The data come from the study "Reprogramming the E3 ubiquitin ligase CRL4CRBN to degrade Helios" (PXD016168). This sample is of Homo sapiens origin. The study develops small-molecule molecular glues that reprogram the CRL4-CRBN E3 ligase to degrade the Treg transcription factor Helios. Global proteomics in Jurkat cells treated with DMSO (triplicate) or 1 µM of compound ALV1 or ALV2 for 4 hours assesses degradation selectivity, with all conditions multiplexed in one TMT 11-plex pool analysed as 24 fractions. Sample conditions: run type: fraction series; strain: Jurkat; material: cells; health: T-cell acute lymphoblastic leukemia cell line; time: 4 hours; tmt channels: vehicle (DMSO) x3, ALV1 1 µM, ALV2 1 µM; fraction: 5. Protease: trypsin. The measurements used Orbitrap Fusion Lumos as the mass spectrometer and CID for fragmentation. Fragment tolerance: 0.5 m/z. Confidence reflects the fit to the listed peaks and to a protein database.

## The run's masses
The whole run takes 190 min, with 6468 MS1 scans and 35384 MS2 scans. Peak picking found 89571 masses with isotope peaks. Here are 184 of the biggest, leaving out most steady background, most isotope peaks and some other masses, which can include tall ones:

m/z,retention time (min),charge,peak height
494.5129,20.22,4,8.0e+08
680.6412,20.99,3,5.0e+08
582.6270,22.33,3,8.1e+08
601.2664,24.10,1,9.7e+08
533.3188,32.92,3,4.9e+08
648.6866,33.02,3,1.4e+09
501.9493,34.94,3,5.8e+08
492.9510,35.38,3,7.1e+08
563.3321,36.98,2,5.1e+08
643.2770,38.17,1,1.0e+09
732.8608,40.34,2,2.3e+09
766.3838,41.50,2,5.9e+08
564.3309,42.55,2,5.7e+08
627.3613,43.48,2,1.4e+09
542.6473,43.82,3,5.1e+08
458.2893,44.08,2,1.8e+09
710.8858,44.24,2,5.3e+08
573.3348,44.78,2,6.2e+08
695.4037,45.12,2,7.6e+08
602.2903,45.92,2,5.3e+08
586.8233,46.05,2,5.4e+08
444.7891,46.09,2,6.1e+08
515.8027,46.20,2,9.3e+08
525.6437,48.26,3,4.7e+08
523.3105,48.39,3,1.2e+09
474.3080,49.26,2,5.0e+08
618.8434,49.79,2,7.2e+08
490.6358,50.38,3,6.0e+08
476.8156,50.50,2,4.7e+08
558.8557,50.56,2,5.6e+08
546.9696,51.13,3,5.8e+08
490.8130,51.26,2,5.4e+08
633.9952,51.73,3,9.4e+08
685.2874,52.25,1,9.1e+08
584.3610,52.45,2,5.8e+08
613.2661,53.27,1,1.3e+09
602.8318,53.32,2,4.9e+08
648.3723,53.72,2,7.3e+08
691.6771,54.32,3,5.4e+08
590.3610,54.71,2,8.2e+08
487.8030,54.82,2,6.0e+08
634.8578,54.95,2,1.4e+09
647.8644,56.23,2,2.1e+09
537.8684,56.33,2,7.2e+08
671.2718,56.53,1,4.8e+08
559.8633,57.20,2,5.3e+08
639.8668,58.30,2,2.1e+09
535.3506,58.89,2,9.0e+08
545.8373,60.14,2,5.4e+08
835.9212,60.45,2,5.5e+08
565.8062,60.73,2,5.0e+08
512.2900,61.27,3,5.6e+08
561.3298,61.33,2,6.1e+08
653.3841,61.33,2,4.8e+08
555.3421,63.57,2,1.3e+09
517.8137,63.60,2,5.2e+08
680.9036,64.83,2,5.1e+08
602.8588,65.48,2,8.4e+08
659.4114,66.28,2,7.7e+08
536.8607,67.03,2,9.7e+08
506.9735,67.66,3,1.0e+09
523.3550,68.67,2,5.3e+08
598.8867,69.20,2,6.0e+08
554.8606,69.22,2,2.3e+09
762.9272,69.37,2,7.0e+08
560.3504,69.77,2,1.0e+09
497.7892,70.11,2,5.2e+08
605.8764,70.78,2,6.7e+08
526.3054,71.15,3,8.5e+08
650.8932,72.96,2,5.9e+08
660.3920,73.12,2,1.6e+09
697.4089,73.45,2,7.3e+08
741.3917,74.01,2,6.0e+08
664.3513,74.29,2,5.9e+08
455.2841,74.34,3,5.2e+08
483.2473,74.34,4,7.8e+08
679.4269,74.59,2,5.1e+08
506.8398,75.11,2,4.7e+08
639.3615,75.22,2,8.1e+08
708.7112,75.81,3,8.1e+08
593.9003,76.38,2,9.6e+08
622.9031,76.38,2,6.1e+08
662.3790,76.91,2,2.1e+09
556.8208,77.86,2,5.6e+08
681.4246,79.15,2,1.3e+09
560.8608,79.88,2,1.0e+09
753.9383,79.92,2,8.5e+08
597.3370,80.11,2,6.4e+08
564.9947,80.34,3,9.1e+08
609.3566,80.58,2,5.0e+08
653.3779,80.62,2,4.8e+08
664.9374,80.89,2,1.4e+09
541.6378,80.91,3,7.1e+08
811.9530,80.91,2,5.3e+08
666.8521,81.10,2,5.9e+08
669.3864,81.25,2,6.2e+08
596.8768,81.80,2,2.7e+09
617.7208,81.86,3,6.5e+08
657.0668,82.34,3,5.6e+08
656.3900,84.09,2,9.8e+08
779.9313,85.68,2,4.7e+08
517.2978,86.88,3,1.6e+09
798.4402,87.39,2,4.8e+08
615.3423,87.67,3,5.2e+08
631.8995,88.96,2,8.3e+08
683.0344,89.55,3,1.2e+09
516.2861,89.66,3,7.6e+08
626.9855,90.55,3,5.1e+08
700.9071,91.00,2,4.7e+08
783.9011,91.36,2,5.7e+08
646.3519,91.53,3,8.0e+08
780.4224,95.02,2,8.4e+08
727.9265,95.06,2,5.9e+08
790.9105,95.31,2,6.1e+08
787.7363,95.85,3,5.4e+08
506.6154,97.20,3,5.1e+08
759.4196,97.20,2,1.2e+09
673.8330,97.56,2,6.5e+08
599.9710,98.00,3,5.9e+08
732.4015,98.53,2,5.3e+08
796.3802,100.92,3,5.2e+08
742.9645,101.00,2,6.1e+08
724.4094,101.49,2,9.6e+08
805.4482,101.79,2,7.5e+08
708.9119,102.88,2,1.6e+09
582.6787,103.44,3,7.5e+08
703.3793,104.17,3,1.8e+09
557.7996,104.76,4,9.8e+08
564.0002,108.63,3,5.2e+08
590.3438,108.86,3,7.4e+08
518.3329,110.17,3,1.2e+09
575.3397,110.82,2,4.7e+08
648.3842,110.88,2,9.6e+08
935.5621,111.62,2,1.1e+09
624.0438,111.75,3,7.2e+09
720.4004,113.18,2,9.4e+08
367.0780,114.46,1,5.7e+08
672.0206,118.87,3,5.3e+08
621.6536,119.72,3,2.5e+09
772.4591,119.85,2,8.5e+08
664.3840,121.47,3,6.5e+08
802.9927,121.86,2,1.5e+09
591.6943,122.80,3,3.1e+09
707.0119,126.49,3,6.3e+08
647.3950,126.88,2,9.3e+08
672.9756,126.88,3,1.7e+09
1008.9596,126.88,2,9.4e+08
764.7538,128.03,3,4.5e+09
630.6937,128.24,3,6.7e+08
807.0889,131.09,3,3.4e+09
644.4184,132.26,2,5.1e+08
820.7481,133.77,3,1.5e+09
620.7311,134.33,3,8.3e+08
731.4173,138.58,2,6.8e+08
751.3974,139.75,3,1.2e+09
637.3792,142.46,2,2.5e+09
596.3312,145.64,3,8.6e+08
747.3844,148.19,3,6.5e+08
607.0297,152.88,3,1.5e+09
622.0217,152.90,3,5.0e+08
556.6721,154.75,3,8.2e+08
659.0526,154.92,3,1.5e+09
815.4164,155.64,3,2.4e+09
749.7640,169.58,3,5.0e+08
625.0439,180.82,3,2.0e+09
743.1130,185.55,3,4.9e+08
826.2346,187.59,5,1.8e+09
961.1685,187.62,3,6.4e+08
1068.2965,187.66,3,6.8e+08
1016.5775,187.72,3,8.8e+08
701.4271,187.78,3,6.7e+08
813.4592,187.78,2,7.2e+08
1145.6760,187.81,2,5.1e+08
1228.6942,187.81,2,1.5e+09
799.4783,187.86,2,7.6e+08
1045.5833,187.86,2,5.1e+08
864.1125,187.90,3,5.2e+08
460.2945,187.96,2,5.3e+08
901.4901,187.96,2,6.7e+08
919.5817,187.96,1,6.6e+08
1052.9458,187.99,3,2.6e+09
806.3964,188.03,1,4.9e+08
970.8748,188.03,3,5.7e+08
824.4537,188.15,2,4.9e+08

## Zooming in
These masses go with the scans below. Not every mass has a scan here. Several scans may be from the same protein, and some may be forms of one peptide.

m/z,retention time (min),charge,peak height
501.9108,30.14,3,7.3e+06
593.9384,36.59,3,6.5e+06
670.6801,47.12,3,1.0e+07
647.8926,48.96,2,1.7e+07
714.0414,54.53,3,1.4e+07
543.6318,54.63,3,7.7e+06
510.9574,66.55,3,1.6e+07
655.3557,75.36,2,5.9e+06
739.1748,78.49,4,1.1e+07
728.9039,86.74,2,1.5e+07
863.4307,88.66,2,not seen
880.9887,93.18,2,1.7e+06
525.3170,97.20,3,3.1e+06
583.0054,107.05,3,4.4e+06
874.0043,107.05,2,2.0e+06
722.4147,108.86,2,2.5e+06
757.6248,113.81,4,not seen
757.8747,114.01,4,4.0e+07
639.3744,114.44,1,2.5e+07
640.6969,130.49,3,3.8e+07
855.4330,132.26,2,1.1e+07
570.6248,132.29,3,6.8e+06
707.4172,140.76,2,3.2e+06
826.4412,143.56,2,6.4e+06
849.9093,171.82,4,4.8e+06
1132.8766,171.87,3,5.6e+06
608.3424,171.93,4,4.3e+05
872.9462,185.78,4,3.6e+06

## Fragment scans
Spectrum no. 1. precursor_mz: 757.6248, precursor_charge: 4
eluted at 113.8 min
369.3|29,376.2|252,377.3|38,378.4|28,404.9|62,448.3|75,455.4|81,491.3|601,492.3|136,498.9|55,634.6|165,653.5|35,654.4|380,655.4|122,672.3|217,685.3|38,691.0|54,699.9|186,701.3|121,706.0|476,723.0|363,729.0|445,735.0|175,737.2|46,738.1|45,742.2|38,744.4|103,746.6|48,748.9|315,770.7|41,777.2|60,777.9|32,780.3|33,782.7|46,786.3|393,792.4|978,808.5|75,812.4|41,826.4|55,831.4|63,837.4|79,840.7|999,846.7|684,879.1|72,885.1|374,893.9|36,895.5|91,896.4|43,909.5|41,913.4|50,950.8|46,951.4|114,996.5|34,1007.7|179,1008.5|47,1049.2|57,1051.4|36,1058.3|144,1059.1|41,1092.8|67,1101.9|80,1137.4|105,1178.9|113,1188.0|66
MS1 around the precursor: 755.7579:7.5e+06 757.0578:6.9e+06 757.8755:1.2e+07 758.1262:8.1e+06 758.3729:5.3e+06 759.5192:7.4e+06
Fragment annotation: 376.2 = y1 +K[+229.1629], 491.3 = y2 +D, 654.4 = y3 +Y, 826.4 = y5 +AT, 913.4 = y6 +S, 701.3 = b4, 455.4 = b6 2+ +AH, 653.5 = b9 2+ +PWL, 951.4 = b14 2+, 634.6 = b14 3+, 1007.7 = b15 2+ +L, 672.3 = b15 3+, 1058.3 = b16 2+ +T, 706.0 = b16 3+, 1101.9 = b17 2+ +S, 735.0 = b17 3+, 1137.4 = b18 2+ +A, 792.4 = b19 3+ +T, 846.7 = b20 3+ +Y, 808.5 = y5-H2O, 895.5 = y6-H2O, 996.5 = y7-H2O, 744.4 = a5, 1178.9 = b19-H2O 2+ or b19-NH3 2+, 377.3 = y1 13C, 492.3 = y2 13C, 655.4 = y3 13C
Best match: [+229.1629]-RDAEAHPWLSDYDDLTSATYDK[+229.1629]
Posterior probability: 99%
Also possible: none close
From: Peroxisomal targeting signal 1 receptor (PEX5, P50542)

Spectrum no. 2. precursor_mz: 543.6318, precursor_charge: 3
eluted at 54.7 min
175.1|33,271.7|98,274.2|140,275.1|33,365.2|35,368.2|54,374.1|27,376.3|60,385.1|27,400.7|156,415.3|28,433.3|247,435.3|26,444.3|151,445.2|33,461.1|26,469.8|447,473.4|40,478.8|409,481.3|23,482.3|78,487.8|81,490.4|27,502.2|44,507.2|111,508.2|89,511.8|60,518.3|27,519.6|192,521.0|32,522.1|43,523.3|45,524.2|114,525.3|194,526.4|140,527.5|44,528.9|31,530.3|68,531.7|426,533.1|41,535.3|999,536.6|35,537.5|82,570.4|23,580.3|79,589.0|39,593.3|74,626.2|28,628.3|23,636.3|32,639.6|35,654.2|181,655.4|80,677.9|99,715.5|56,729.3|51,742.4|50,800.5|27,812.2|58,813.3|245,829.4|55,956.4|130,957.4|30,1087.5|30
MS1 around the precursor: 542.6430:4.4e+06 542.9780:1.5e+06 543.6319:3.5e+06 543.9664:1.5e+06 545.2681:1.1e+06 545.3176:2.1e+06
Fragment annotation: 175.1 = y1 +R, 374.1 = y3 +AQ, 271.7 = y5 2+ +PA, 742.4 = y7 +SL, 829.4 = y8 +S, 415.3 = y8 2+, 507.2 = y10 2+ +IA, 729.3 = b5, 800.5 = b6 +A, 400.7 = b6 2+, 444.3 = b7 2+ +S, 487.8 = b8 2+ +S, 1087.5 = b9 +L, 628.3 = b11 2+ +PA, 524.2 = y5-H2O, 525.3 = y5-NH3, 956.4 = b8-H2O, 478.8 = b8-H2O 2+, 535.3 = b9-H2O 2+, 957.4 = b8-H2O 13C
Best match: [+229.1629]-ADAEIASSLPAAQR
Posterior probability: 99%
Also possible: none close
From: Transmembrane protein 131-like (TMEM131L, A2VDJ0)

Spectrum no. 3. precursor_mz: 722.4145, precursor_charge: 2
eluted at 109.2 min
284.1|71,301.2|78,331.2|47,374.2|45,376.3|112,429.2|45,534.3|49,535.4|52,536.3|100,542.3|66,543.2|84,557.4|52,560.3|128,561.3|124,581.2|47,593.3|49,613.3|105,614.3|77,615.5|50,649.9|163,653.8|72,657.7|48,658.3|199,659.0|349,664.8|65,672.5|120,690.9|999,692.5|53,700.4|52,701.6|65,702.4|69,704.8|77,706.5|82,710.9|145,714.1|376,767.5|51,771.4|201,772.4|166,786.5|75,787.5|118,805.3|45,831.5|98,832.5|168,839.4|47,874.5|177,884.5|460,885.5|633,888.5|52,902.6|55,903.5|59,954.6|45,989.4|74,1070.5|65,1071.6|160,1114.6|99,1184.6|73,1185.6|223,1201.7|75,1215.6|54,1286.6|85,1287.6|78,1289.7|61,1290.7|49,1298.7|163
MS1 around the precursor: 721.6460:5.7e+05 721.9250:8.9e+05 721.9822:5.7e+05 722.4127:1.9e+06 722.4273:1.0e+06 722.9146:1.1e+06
Fragment annotation: 331.2 = y2 +RR, 613.3 = y5 +QGP, 902.6 = y8 +TST, 301.2 = b1 +[+229.1629]-A, 429.2 = b2 +Q, 542.3 = b3 +L, 831.5 = b6 +TST, 885.5 = y8-NH3, 702.4 = a5
Best match: [+229.1629]-AQLTSTQGPRR
Posterior probability: 50%
Also possible: other (confidence 50%)
From: Ephrin type-A receptor 8 (EPHA8, P29322), if the peptide is right

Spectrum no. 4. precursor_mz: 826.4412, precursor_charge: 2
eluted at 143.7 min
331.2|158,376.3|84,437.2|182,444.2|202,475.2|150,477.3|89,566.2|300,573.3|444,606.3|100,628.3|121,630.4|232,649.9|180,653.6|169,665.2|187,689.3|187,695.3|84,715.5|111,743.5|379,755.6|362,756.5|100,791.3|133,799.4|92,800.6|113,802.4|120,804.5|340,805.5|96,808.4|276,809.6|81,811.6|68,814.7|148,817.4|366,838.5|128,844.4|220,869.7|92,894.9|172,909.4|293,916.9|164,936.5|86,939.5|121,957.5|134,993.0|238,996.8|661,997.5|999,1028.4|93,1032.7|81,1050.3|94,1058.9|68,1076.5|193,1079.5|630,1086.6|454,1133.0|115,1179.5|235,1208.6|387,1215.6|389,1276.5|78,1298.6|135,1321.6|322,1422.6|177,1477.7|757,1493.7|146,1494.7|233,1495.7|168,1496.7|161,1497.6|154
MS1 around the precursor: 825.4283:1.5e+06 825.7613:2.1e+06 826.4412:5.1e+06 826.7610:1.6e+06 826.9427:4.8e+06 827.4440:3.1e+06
Fragment annotation: 437.2 = y3 +FDR, 566.2 = y4 +E, 695.3 = y5 +E, 808.4 = y6 +L, 909.4 = y7 +T, 1079.5 = y9 +GI, 1208.6 = y10 +E, 1321.6 = y11 +I, 331.2 = b1 +[+229.1629]-T, 444.2 = b2 +I, 573.3 = b3 +E, 630.4 = b4 +G, 743.5 = b5 +I, 844.4 = b6 +T, 957.5 = b7 +L, 1086.6 = b8 +E, 1215.6 = b9 +E, 1477.7 = b11 +FD, 791.3 = y6-NH3, 939.5 = b7-H2O, 715.5 = a5, 817.4 = prec-H2O 2+
Best match: [+229.1629]-TIEGITLEEFDR
Posterior probability: 99%
Also possible: none close
From: tRNA (cytosine(38)-C(5))-methyltransferase (TRDMT1, O14717)

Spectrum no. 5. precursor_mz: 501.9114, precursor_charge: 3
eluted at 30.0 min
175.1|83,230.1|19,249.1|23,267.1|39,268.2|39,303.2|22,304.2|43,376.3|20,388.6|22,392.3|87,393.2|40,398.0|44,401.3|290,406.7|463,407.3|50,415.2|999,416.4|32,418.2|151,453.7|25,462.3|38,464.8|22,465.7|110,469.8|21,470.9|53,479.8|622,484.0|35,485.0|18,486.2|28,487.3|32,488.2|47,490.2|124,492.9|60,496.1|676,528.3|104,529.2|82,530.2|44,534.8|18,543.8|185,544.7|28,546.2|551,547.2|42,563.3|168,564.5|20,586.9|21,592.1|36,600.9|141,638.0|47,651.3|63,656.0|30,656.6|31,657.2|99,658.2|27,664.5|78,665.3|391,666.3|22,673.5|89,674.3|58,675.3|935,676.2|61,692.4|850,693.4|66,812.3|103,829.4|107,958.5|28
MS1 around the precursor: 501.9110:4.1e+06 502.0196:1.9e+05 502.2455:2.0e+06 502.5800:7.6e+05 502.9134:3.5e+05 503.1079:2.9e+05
Fragment annotation: 175.1 = y1 +R, 304.2 = y2 +E, 418.2 = y3 +N, 546.2 = y4 +Q, 675.3 = y5 +E, 812.3 = y6 +H, 406.7 = y6 2+, 563.3 = b2 +[+229.1629]-WF, 692.4 = b3 +E, 829.4 = b4 +H, 415.2 = b4 2+, 958.5 = b5 +E, 479.8 = b5 2+, 543.8 = b6 2+ +Q, 600.9 = b7 2+ +N, 665.3 = b8 2+ +E, 528.3 = y4-H2O, 657.2 = y5-H2O or b8-NH3 2+, 496.1 = prec-H2O 3+, 547.2 = y4 13C, 564.5 = b2 13C, 676.2 = y5 13C, 693.4 = b3 13C
Best match: [+229.1629]-WFEHEQNER
Posterior probability: 99%
Also possible: none close
From: Kelch repeat and BTB domain-containing protein 8 (KBTBD8, Q8NFY9)

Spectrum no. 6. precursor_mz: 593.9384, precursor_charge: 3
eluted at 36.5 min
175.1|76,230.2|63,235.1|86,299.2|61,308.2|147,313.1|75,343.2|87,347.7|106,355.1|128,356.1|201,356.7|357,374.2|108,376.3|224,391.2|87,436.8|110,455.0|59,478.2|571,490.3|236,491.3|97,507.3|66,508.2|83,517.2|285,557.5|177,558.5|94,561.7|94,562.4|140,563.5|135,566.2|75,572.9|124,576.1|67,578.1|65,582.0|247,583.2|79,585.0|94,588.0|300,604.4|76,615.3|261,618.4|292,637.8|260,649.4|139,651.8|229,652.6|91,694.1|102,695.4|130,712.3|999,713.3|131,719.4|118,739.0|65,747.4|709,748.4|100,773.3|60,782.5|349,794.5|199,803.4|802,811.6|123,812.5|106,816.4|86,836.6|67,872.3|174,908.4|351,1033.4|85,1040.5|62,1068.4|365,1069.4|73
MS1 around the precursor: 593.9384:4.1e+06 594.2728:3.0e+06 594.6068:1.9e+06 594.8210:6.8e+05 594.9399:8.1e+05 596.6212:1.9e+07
Fragment annotation: 175.1 = y1 +R, 391.2 = y3 +TD, 478.2 = y4 +S, 615.3 = y5 +H, 308.2 = y5 2+, 712.3 = y6 +P, 356.7 = y6 2+, 872.3 = y7 +C[+57.0215], 436.8 = y7 2+, 719.4 = y11 2+, 343.2 = b1 +[+229.1629]-L, 490.3 = b2 +F, 908.4 = b5 +Q[+0.9840]EC[+57.0215], 1068.4 = b6 +C[+57.0215], 651.8 = b8 2+ +PH, 695.4 = b9 2+ +S, 803.4 = b11 2+ +TD, 347.7 = y6-H2O 2+, 794.5 = b11-H2O 2+, 588.0 = prec-H2O 3+, 491.3 = b2 13C, 713.3 = y6 13C, 1069.4 = b6 13C
Best match: [+229.1629]-LFQ[+0.9840]EC[+57.0215]C[+57.0215]PHSTDR
Posterior probability: 55%
Also possible: other (confidence 45%)
From: Heterogeneous nuclear ribonucleoprotein K (HNRNPK, P61978), if the peptide is right

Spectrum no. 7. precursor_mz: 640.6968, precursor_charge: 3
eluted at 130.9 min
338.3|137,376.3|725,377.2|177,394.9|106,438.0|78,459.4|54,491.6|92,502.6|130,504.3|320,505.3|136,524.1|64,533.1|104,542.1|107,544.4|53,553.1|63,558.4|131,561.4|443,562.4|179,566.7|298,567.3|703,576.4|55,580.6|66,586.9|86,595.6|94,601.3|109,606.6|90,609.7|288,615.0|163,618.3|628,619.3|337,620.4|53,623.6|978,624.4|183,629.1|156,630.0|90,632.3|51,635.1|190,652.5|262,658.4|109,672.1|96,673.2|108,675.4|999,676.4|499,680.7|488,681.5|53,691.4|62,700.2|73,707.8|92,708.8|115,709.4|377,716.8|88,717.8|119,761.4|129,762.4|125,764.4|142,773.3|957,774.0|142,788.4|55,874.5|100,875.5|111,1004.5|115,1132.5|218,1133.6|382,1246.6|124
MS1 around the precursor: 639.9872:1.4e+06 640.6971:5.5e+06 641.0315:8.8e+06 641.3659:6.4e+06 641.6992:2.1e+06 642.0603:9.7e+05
Fragment annotation: none
Best match: not identified

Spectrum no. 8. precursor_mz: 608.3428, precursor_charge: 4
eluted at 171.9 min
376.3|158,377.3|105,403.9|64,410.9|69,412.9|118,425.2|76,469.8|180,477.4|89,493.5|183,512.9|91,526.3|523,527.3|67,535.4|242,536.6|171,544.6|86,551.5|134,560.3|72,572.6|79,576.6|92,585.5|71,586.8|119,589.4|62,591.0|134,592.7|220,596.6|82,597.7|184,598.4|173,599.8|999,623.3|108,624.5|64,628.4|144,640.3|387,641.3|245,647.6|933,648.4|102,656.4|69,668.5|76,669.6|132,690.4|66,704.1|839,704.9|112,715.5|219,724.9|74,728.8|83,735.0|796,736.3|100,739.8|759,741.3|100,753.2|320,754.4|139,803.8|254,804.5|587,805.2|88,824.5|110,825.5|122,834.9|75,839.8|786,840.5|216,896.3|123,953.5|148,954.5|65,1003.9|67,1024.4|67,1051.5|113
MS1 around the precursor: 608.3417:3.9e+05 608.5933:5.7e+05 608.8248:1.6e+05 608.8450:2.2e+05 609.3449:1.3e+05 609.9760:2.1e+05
Fragment annotation: 425.2 = y3 +HLR, 526.3 = y4 +T, 640.3 = y5 +N, 824.5 = y7 +AL, 953.5 = y8 +E, 477.4 = y8 2+, 1024.4 = y9 +A, 512.9 = y9 2+, 647.6 = b10 2+, 704.1 = b11 2+ +L, 739.8 = b12 2+ +A, 803.8 = b13 2+ +E, 839.8 = b14 2+ +A, 896.3 = b15 2+ +L, 1003.9 = b17 2+ +NT, 623.3 = y5-NH3, 560.3 = y10-H2O 2+, 412.9 = y7 2+ or y11 3+, 753.2 = y6 or b19 3+, 527.3 = y4 13C, 954.5 = y8 13C
Best match: [+229.1629]-SGRPPFPPEVLAEALNTHLR
Posterior probability: 99%
Also possible: none close
From: tRNA pseudouridine synthase-like 1 (PUSL1, Q8N0Z8)

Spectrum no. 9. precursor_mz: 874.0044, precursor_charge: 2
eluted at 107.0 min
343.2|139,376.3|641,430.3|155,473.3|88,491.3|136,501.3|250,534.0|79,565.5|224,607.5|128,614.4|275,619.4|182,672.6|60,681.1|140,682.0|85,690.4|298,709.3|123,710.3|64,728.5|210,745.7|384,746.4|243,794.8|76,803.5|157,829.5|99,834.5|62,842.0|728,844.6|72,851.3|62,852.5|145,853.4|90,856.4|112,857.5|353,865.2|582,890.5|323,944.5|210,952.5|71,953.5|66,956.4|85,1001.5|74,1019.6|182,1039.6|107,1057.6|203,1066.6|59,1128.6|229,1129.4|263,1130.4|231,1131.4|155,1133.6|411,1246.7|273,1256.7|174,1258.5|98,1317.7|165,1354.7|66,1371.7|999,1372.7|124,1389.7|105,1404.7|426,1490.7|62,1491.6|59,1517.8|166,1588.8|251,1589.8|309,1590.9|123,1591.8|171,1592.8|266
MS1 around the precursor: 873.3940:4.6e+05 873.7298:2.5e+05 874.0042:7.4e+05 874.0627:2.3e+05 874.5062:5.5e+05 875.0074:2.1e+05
Fragment annotation: 376.3 = y1 +K[+229.1629], 491.3 = y2 +D, 619.4 = y3 +Q, 690.4 = y4 +A, 803.5 = y5 +L, 890.5 = y6 +S, 1019.6 = y7 +E, 1133.6 = y8 +N, 1246.7 = y9 +L, 1317.7 = y10 +A, 1404.7 = y11 +S, 343.2 = b1 +[+229.1629]-L, 430.3 = b2 +S, 501.3 = b3 +A, 614.4 = b4 +L, 728.5 = b5 +N, 857.5 = b6 +E, 944.5 = b7 +S, 1057.6 = b8 +L, 1128.6 = b9 +A, 1256.7 = b10 +Q, 1371.7 = b11 +D, 1001.5 = y7-H2O, 1039.6 = b8-H2O, 1354.7 = b11-NH3, 829.5 = a6, 473.3 = a3 or y2-H2O, 865.2 = prec-H2O 2+, 1372.7 = b11 13C
Best match: [+229.1629]-LSALNESLAQDK[+229.1629]
Posterior probability: 99%
Also possible: none close
From: Rootletin (CROCC, Q5TZA2) (or a close relative)

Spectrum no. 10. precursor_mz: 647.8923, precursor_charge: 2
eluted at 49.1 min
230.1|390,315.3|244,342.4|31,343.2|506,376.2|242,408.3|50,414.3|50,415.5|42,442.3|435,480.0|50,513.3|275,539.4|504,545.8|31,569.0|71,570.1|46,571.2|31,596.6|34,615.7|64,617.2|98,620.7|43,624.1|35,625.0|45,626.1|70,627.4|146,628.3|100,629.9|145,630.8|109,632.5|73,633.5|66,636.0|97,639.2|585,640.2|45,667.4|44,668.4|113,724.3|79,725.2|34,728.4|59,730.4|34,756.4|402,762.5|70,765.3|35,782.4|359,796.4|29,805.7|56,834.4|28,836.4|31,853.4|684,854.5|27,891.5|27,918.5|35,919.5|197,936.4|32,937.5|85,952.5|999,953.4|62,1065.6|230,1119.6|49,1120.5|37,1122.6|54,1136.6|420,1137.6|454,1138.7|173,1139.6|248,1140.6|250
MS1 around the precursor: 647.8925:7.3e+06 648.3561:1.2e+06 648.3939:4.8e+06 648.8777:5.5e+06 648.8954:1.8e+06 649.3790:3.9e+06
Fragment annotation: 376.2 = y1 +K[+229.1629], 539.4 = y2 +Y, 668.4 = y3 +E, 782.4 = y4 +N, 853.4 = y5 +A, 952.5 = y6 +V, 343.2 = b1 +[+229.1629]-I, 442.3 = b2 +V, 513.3 = b3 +A, 627.4 = b4 +N, 756.4 = b5 +E, 919.5 = b6 +Y, 765.3 = y4-NH3, 836.4 = y5-NH3, 315.3 = a1, 414.3 = a2, 728.4 = a5, 891.5 = a6, 639.2 = prec-H2O 2+, 854.5 = y5 13C, 953.4 = y6 13C
Best match: [+229.1629]-IVANEYK[+229.1629]
Posterior probability: 99%
Also possible: none close
From: Bromodomain-containing protein 9 (BRD9, Q9H8M2)

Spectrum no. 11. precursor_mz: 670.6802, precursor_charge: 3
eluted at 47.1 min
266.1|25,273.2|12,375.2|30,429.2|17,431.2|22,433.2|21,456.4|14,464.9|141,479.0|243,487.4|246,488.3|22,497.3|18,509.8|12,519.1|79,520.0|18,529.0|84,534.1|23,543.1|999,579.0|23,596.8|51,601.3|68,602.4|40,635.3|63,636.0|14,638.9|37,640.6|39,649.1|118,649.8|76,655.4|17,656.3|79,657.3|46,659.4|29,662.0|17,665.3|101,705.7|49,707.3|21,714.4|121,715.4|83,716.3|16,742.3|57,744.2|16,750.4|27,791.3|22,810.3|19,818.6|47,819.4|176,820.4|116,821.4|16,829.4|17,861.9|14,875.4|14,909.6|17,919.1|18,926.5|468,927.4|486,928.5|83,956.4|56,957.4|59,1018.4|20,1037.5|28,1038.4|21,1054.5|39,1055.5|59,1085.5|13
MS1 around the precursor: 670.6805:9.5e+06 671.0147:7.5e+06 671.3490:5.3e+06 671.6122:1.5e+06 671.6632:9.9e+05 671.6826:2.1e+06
Fragment annotation: 375.2 = y3 +ISR, 601.3 = y5 +PE, 714.4 = y6 +L, 829.4 = y7 +D, 926.5 = y8 +P, 1054.5 = y9 +Q, 431.2 = b2 +[+229.1629]-NS, 656.3 = b4 +PQ, 819.4 = b5 +Y, 956.4 = b6 +H, 479.0 = b6 2+, 543.1 = b7 2+ +Q, 649.1 = b9 2+ +PD, 818.6 = b12 2+ +LPE, 1037.5 = y9-NH3, 820.4 = b5 13C, 1038.4 = y9-NH3 13C
Best match: [+229.1629]-NSPQYHQPDLPEISR
Posterior probability: 99%
Also possible: none close
From: Transmembrane protein 131-like (TMEM131L, A2VDJ0)

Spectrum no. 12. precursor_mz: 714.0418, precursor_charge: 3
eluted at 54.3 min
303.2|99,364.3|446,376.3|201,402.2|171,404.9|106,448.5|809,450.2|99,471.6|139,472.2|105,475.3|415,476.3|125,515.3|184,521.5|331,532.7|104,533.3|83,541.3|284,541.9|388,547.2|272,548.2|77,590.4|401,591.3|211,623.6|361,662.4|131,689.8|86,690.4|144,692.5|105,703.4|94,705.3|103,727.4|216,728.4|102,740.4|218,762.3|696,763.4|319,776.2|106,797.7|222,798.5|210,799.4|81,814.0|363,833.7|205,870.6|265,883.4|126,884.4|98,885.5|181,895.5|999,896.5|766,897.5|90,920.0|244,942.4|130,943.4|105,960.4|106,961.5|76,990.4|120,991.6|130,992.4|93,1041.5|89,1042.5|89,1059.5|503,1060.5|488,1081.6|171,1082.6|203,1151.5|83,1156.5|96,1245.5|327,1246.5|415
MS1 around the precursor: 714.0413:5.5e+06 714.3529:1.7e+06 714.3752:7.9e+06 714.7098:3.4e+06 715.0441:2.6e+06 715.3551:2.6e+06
Fragment annotation: 376.3 = y1 +K[+229.1629], 475.3 = y2 +V, 590.4 = y3 +D, 727.4 = y4 +H, 364.3 = y4 2+, 798.5 = y5 +A, 895.5 = y6 +P, 448.5 = y6 2+, 1081.6 = y7 +W, 541.3 = y7 2+, 690.4 = y10 2+ +PTV, 797.7 = y12 2+ +SQ, 547.2 = b3 +[+229.1629]-SDD, 762.3 = b5 +SQ, 960.4 = b7 +PT, 1059.5 = b8 +V, 1245.5 = b9 +W, 623.6 = b9 2+, 776.2 = b12 2+ +PAH, 833.7 = b13 2+ +D, 883.4 = b14 2+ +V, 942.4 = b7-H2O, 1041.5 = b8-H2O, 521.5 = b8-H2O 2+, 476.3 = y2 13C, 548.2 = b3 13C, 728.4 = y4 13C, 763.4 = b5 13C, 799.4 = y5 13C, 961.5 = b7 13C
Best match: [+229.1629]-SDDSQPTVWPAHDVK[+229.1629]
Posterior probability: 99%
Also possible: none close
From: Transcription factor SPT20 homolog (SUPT20H, Q8NEM7)

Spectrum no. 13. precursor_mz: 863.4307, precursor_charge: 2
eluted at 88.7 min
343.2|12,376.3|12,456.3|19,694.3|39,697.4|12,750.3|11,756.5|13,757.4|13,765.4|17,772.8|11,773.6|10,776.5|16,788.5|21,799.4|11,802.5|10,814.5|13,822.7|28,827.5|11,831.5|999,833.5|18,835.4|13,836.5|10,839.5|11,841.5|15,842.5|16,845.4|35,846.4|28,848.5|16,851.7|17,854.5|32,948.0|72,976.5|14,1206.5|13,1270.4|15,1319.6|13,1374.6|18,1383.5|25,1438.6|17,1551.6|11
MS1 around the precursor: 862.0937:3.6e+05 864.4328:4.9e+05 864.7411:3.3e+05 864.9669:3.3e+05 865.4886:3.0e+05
Fragment annotation: 1383.5 = y11, 976.5 = b6, 1438.6 = b10, 831.5 = b5-NH3, 854.5 = prec-H2O 2+
Best match: [+229.1629]-ILTC[+57.0215]MQGM[+15.9949]EEIR
Posterior probability: 90%
Also possible: none close
From: E3 ubiquitin-protein ligase UBR1 (UBR1, Q8IWV7)

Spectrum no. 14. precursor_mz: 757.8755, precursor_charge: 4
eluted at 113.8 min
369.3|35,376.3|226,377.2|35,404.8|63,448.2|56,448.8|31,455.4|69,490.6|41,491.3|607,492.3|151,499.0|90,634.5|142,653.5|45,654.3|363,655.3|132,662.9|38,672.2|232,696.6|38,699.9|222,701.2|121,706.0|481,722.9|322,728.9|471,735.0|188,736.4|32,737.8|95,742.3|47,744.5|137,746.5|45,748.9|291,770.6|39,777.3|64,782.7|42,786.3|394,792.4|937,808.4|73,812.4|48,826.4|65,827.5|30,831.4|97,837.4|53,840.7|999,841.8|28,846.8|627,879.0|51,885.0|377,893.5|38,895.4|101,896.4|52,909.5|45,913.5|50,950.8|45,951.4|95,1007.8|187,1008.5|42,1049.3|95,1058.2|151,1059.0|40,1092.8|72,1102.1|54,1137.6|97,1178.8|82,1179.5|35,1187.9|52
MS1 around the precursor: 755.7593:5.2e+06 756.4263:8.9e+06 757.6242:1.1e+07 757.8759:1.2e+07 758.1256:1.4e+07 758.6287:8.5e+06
Fragment annotation: 376.3 = y1 +K[+229.1629], 491.3 = y2 +D, 654.3 = y3 +Y, 826.4 = y5 +AT, 913.5 = y6 +S, 701.2 = b4, 909.5 = b6 +AH, 653.5 = b9 2+ +PWL, 893.5 = b13 2+, 951.4 = b14 2+ +D, 634.5 = b14 3+, 1007.8 = b15 2+ +L, 672.2 = b15 3+, 1058.2 = b16 2+ +T, 706.0 = b16 3+, 735.0 = b17 3+ +S, 792.4 = b19 3+ +AT, 846.8 = b20 3+ +Y, 808.4 = y5-H2O, 895.4 = y6-H2O, 1178.8 = b19-H2O 2+, 744.5 = a5, 377.2 = y1 13C, 492.3 = y2 13C, 655.3 = y3 13C, 827.5 = y5 13C
Best match: [+229.1629]-RDAEAHPWLSDYDDLTSATYDK[+229.1629] isolated at M+1
Posterior probability: 99%
Also possible: none close
From: Peroxisomal targeting signal 1 receptor (PEX5, P50542)

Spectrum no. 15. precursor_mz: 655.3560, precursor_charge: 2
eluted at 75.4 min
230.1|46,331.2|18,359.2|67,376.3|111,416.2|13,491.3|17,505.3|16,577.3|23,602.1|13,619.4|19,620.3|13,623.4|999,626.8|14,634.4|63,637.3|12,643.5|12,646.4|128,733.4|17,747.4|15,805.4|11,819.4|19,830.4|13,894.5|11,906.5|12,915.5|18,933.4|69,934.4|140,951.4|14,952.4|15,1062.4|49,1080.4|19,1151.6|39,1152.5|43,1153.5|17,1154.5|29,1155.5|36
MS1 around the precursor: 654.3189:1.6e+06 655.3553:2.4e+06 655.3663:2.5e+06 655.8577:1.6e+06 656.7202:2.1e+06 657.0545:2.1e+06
Fragment annotation: none
Best match: unassigned

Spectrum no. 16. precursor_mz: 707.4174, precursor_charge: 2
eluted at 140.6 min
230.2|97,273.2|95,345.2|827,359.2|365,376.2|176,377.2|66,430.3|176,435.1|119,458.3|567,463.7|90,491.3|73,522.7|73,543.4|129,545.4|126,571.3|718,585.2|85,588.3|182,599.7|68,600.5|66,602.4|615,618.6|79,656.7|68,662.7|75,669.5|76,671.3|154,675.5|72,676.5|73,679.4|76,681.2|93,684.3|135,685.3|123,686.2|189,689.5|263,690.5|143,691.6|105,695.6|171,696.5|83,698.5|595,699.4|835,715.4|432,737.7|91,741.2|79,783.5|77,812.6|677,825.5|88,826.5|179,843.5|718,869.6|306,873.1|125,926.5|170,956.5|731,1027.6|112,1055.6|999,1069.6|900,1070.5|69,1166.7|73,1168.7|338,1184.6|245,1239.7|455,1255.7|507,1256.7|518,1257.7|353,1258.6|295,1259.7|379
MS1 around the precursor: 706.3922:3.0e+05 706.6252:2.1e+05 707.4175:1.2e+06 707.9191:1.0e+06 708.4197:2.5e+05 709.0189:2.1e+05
Fragment annotation: 359.2 = y3 +LAR, 545.4 = y5 +GE, 273.2 = y5 2+, 602.4 = y6 +G, 715.4 = y7 +L, 843.5 = y8 +Q, 956.5 = y9 +L, 1069.6 = y10 +L, 345.2 = b1 +[+229.1629]-D, 458.3 = b2 +L, 571.3 = b3 +L, 699.4 = b4 +Q, 812.6 = b5 +L, 869.6 = b6 +G, 926.5 = b7 +G, 1055.6 = b8 +E, 1168.7 = b9 +L, 1239.7 = b10 +A, 585.2 = y6-NH3, 825.5 = y8-H2O, 826.5 = y8-NH3, 430.3 = a2, 543.4 = a3, 671.3 = a4, 1027.6 = a8, 698.5 = prec-H2O 2+, 1070.5 = y10 13C
Best match: [+229.1629]-DLLQLGGELAR
Posterior probability: 99%
Also possible: none close
From: Rootletin (CROCC, Q5TZA2)

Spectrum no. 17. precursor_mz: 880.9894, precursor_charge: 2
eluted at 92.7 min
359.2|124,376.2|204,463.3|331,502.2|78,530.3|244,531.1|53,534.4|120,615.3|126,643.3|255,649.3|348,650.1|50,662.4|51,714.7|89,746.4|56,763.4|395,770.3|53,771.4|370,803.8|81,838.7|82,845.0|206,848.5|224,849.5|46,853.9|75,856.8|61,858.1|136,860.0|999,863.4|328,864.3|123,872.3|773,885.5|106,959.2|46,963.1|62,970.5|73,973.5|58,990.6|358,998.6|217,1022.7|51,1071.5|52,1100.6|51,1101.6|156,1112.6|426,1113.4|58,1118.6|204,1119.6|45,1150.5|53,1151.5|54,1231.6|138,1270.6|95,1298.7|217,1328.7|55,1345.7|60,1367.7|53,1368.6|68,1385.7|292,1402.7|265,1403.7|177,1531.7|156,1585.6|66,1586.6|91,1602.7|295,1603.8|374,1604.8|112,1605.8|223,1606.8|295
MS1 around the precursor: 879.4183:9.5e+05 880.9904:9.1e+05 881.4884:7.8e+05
Fragment annotation: 376.2 = y1 +K[+229.1629], 463.3 = y2 +S, 649.3 = y3 +W, 763.4 = y4 +N, 990.6 = y6 +NL, 1118.6 = y7 +Q, 1231.6 = y8 +L, 1345.7 = y9 +N, 1402.7 = y10 +G, 359.2 = b1 +[+229.1629]-E, 530.3 = b3 +GN, 643.3 = b4 +L, 771.4 = b5 +Q, 885.5 = b6 +N, 998.6 = b7 +L, 1112.6 = b8 +N, 1298.7 = b9 +W, 1385.7 = b10 +S, 746.4 = y4-NH3, 973.5 = y6-NH3, 1100.6 = y7-H2O, 1101.6 = y7-NH3, 1328.7 = y9-NH3, 1367.7 = b10-H2O, 1368.6 = b10-NH3, 502.2 = a3, 615.3 = a4, 970.5 = a7, 872.3 = prec-H2O 2+, 531.1 = b3 13C, 1113.4 = b8 13C, 1119.6 = y7 13C, 1403.7 = y10 13C
Best match: [+229.1629]-EGNLQNLNWSK[+229.1629]
Posterior probability: 99%
Also possible: none close
From: Transmembrane protein 131-like (TMEM131L, A2VDJ0)

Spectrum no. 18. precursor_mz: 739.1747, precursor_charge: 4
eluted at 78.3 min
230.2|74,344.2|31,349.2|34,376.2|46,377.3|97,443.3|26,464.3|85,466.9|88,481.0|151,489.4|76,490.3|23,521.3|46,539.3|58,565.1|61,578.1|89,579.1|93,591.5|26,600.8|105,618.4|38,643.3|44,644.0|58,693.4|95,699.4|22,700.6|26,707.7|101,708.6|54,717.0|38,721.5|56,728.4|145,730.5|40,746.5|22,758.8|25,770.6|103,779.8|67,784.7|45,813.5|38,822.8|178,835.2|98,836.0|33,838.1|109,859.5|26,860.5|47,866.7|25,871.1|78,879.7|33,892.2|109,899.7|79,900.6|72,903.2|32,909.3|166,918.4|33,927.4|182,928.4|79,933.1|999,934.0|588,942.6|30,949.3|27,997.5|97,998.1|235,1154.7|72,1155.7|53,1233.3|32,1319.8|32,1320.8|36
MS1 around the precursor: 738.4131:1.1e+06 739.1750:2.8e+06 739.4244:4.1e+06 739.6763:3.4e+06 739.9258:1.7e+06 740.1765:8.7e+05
Fragment annotation: 376.2 = y1 +K[+229.1629], 489.4 = y2 +I, 618.4 = y3 +E, 746.5 = y4 +Q, 859.5 = y5 +L, 1154.7 = y8 +PPT, 578.1 = y8 2+, 770.6 = y11 2+ +TQR, 835.2 = y12 2+ +E, 899.7 = y13 2+ +E, 838.1 = y17 3+, 344.2 = b1 +[+229.1629]-N, 443.3 = b2 +V, 579.1 = b6 2+, 600.8 = b11 3+, 1233.3 = b17 2+, 728.4 = y4-H2O, 481.0 = b4 2+ or y6 2+, 822.8 = b10 2+ or b17 3+, 997.5 = y15 2+ or b13 2+, 490.3 = y2 13C, 1155.7 = y8 13C
Best match: [+229.1629]-NVC[+57.0215]K[+229.1629]PVEETQRPPTLQEIK[+229.1629]
Posterior probability: 99%
Also possible: none close
From: Ras association domain-containing protein 5 (RASSF5, Q8WWW0)

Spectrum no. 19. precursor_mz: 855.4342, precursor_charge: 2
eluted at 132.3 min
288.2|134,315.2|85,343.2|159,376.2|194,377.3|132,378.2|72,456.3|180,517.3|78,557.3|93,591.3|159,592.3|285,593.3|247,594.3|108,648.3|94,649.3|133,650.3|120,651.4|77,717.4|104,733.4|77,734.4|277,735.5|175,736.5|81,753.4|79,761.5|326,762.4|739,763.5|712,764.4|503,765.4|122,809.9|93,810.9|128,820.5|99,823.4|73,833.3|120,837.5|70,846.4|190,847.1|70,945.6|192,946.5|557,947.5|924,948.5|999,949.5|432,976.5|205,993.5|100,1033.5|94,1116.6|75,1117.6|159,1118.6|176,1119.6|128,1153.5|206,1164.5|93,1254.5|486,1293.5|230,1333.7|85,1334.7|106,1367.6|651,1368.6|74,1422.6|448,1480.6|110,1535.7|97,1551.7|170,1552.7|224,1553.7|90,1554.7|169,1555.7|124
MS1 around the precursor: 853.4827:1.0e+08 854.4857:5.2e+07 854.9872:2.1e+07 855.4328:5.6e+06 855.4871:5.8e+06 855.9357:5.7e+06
Relative to scan 13, this peptide measures about 15.99 Da lighter. The peaks in common include scan 13's b6. Moved by the same mass: that scan's b10 to 1422.6, y11 to 1367.6.
Fragment annotation: 288.2 = y2 +IR, 734.4 = y6, 993.5 = y8 +MQ, 1153.5 = y9 +C[+57.0215], 1254.5 = y10 +T, 1367.6 = y11 +L, 343.2 = b1 +[+229.1629]-I, 456.3 = b2 +L, 557.3 = b3 +T, 717.4 = b4 +C[+57.0215], 976.5 = b6 +MQ, 1033.5 = b7 +G, 1164.5 = b8 +M, 1293.5 = b9 +E, 1422.6 = b10 +E, 1535.7 = b11 +I, 315.2 = a1, 820.5 = a5, 846.4 = prec-H2O 2+, 1368.6 = y11 13C
Best match: [+229.1629]-ILTC[+57.0215]MQGMEEIR
Posterior probability: 99%
Also possible: none close
From: E3 ubiquitin-protein ligase UBR1 (UBR1, Q8IWV7)

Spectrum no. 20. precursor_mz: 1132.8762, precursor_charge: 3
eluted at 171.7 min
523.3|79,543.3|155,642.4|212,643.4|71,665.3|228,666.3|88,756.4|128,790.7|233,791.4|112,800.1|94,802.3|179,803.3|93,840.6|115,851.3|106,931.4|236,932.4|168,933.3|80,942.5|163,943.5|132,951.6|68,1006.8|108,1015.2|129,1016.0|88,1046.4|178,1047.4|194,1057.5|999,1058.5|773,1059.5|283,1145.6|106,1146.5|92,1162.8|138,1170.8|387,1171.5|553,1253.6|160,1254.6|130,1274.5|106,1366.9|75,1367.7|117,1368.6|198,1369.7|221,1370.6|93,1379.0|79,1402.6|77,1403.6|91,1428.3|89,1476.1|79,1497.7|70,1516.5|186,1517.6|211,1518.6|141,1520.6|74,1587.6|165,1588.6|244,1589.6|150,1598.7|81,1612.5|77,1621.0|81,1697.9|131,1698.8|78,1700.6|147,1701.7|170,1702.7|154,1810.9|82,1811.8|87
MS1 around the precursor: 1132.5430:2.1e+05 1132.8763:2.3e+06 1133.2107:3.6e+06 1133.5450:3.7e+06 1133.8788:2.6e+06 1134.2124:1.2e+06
Fragment annotation: 665.3 = y5, 802.3 = y6 +H, 931.4 = y7 +E, 1046.4 = y8 +D, 1145.6 = y9 +V, 1402.6 = y11 +EQ, 1516.5 = y12 +N, 1587.6 = y13 +A, 1700.6 = y14 +L, 851.3 = y14 2+, 1015.2 = y17 2+ +QTV, 1170.8 = y20 2+ +PVD, 543.3 = b3 +[+229.1629]-EAL, 642.4 = b4 +V, 756.4 = b5 +N, 942.5 = b6 +W, 1057.5 = b7 +D, 1253.6 = b9 +PV, 1368.6 = b10 +D, 1366.9 = b22 2+, 1476.1 = y25-NH3 2+, 643.4 = b4 13C, 666.3 = y5 13C, 803.3 = y6 13C, 932.4 = y7 13C, 1058.5 = b7 13C, 1146.5 = y9 13C, 1254.6 = b9 13C, 1517.6 = y12 13C, 1701.7 = y14 13C
Best match: [+229.1629]-EALVNWDPVDQTVLANEQVDEHGC[+57.0215]SWR
Posterior probability: 99%
Also possible: none close
From: Leucine--tRNA ligase, mitochondrial (LARS2, Q15031)

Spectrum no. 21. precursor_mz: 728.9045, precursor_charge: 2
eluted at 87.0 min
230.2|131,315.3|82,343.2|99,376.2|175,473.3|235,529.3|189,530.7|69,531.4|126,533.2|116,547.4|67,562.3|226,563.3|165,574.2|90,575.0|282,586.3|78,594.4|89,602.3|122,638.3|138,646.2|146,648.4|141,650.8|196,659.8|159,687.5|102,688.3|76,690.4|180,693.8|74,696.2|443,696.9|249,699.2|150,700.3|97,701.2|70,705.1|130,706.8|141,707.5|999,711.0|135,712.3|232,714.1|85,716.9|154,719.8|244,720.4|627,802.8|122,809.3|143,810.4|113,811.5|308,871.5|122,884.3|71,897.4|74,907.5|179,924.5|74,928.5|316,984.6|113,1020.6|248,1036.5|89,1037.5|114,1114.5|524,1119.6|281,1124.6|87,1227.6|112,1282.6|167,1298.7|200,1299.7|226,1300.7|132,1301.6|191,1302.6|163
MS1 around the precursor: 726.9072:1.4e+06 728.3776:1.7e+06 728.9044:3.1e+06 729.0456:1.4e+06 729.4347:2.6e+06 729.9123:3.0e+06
Fragment annotation: 871.5 = y7, 928.5 = y8 +G, 1114.5 = y10 +GE, 343.2 = b1 +[+229.1629]-I, 529.3 = b3 +GE, 586.3 = b4 +G, 687.5 = b5 +T, 907.5 = b7 +YG, 1020.6 = b8 +I, 1119.6 = b9 +V, 1282.6 = b10 +Y, 315.3 = a1, 719.8 = prec-H2O 2+
Best match: [+229.1629]-IGEGTYGIVYR
Posterior probability: 99%
Also possible: none close
From: Cyclin-dependent kinase 10 (CDK10, Q15131)

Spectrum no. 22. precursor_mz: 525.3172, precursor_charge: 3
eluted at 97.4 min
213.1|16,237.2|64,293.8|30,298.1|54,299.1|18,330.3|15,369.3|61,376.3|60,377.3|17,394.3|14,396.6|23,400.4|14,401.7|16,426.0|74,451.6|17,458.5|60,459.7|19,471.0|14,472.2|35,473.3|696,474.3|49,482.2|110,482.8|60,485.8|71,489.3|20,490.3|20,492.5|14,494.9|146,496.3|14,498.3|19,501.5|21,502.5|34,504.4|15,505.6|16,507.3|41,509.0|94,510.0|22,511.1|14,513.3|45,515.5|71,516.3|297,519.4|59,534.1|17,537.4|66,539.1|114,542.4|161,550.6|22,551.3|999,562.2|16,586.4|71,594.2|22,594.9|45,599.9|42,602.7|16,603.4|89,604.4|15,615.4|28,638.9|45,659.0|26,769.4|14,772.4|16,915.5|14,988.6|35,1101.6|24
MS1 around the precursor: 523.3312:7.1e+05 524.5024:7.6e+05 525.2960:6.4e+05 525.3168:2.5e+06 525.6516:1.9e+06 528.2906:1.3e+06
Fragment annotation: 376.3 = y1 +K[+229.1629], 473.3 = y2 +P, 237.2 = y2 2+, 586.4 = y3 +L, 293.8 = y3 2+, 458.5 = y6 2+ +LSE, 988.6 = b6, 494.9 = b6 2+, 1101.6 = b7 +L, 551.3 = b7 2+, 485.8 = b6-H2O 2+, 542.4 = b7-H2O 2+, 516.3 = a2 or y7 2+, 519.4 = prec-H2O 3+, 377.3 = y1 13C, 474.3 = y2 13C
Best match: K[+229.1629]WDLSELPK[+229.1629]
Posterior probability: 70%
Also possible: [+229.1629]-KWDLSELPK[+229.1629] (confidence 5%); other (confidence 25%)
Too few site-determining ions to place the modification firmly.
From: Probable ATP-dependent RNA helicase DDX17 (DDX17, Q92841), if the peptide is right

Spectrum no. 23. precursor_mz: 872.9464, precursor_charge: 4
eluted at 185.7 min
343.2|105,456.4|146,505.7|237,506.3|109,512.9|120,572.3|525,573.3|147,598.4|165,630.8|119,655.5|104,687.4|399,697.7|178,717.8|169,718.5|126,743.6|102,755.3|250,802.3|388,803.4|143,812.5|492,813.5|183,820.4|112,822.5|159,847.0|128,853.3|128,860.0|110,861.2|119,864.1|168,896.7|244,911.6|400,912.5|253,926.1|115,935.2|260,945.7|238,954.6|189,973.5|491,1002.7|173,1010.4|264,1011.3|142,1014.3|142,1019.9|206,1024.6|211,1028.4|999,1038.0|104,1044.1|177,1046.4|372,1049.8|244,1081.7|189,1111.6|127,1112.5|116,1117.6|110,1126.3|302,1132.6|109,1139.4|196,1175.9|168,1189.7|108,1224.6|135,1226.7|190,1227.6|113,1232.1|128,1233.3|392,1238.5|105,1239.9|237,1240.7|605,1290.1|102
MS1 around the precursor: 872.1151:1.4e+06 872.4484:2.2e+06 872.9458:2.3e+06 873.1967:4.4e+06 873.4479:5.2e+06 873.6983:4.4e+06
Fragment annotation: 343.2 = y3 +PAR, 572.3 = y5 +TQ, 687.4 = y6 +D, 802.3 = y7 +D, 1010.4 = y9 +HA, 505.7 = y9 2+, 1139.4 = y10 +E, 1238.5 = y11 +V, 717.8 = y13 2+ +PV, 1002.7 = y18 2+, 1046.4 = y19 2+ +S, 1081.7 = y20 2+ +A, 755.3 = y21 3+ +T, 1189.7 = y22 2+ +D, 1233.3 = y23 2+ +S, 1290.1 = y24 2+ +L, 598.4 = b4, 812.5 = b6 +VD, 911.6 = b7 +V, 1024.6 = b8 +L, 1111.6 = b9 +S, 1226.7 = b10 +D, 926.1 = b16 2+, 954.6 = b17 2+ +G, 1028.4 = b18 2+ +F, 1126.3 = b20 2+ +PV, 1175.9 = b21 2+ +V, 973.5 = b26 3+, 860.0 = b15-H2O 2+ or y24 3+, 945.7 = y17 2+ or b17-H2O 2+, 573.3 = y5 13C, 803.4 = y7 13C, 813.5 = b6 13C, 912.5 = b7 13C, 1011.3 = y9 13C, 1227.6 = b10 13C
Best match: [+229.1629]-VGVIVDVLSDTASNHNGFPVVEHADDTQPAR
Posterior probability: 99%
Also possible: none close
From: H(+)/Cl(-) exchange transporter 7 (CLCN7, P51798)

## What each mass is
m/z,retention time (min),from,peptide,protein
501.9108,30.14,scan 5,[+229.1629]-WFEHEQNER,KBTBD8
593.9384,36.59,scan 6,[+229.1629]-LFQ[+0.9840]EC[+57.0215]C[+57.0215]PHSTDR (uncertain),"HNRNPK, if the peptide is right"
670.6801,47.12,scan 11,[+229.1629]-NSPQYHQPDLPEISR,TMEM131L
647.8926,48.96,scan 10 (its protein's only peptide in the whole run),[+229.1629]-IVANEYK[+229.1629],BRD9 (rests on one peptide)
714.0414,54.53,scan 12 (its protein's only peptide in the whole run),[+229.1629]-SDDSQPTVWPAHDVK[+229.1629],SUPT20H (rests on one peptide)
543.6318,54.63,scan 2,[+229.1629]-ADAEIASSLPAAQR,TMEM131L
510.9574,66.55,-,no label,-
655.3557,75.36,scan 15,no label,-
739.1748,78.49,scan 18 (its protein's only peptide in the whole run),[+229.1629]-NVC[+57.0215]K[+229.1629]PVEETQRPPTLQEIK[+229.1629],RASSF5 (rests on one peptide)
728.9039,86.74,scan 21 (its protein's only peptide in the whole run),[+229.1629]-IGEGTYGIVYR,CDK10 (rests on one peptide)
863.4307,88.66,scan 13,[+229.1629]-ILTC[+57.0215]MQGM[+15.9949]EEIR,UBR1
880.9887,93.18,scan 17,[+229.1629]-EGNLQNLNWSK[+229.1629],TMEM131L
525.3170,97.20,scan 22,K[+229.1629]WDLSELPK[+229.1629] (uncertain),"DDX17, if the peptide is right"
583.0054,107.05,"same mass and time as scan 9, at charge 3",[+229.1629]-LSALNESLAQDK[+229.1629],CROCC (or a close relative)
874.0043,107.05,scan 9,[+229.1629]-LSALNESLAQDK[+229.1629],CROCC (or a close relative)
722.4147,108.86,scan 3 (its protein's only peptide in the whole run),[+229.1629]-AQLTSTQGPRR (only a guess),"EPHA8, if the peptide is right (rests on one peptide)"
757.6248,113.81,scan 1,[+229.1629]-RDAEAHPWLSDYDDLTSATYDK[+229.1629],PEX5
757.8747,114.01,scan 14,[+229.1629]-RDAEAHPWLSDYDDLTSATYDK[+229.1629] isolated at M+1,PEX5
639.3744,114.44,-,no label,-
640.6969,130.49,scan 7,no label,-
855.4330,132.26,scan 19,[+229.1629]-ILTC[+57.0215]MQGMEEIR,UBR1
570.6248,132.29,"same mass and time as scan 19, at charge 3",[+229.1629]-ILTC[+57.0215]MQGMEEIR,UBR1
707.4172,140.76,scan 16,[+229.1629]-DLLQLGGELAR,CROCC
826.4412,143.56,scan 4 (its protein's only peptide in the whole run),[+229.1629]-TIEGITLEEFDR,TRDMT1 (rests on one peptide)
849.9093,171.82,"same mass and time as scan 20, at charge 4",[+229.1629]-EALVNWDPVDQTVLANEQVDEHGC[+57.0215]SWR,LARS2
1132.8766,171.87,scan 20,[+229.1629]-EALVNWDPVDQTVLANEQVDEHGC[+57.0215]SWR,LARS2
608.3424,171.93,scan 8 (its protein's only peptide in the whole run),[+229.1629]-SGRPPFPPEVLAEALNTHLR,PUSL1 (rests on one peptide)
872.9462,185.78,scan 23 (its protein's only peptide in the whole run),[+229.1629]-VGVIVDVLSDTASNHNGFPVVEHADDTQPAR,CLCN7 (rests on one peptide)

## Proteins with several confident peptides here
- Scans 2, 11 and 17: 3 peptides of Transmembrane protein 131-like (TMEM131L, A2VDJ0). These scans cover residues 1121-1135, 1203-1213 and 1270-1283 of its 1609 residues.
- Scans 9 and 16: 2 peptides of Rootletin (CROCC, Q5TZA2). These scans cover residues 320-330 and 741-752 of its 2017 residues. 1 of the peptides could also come from a close relative.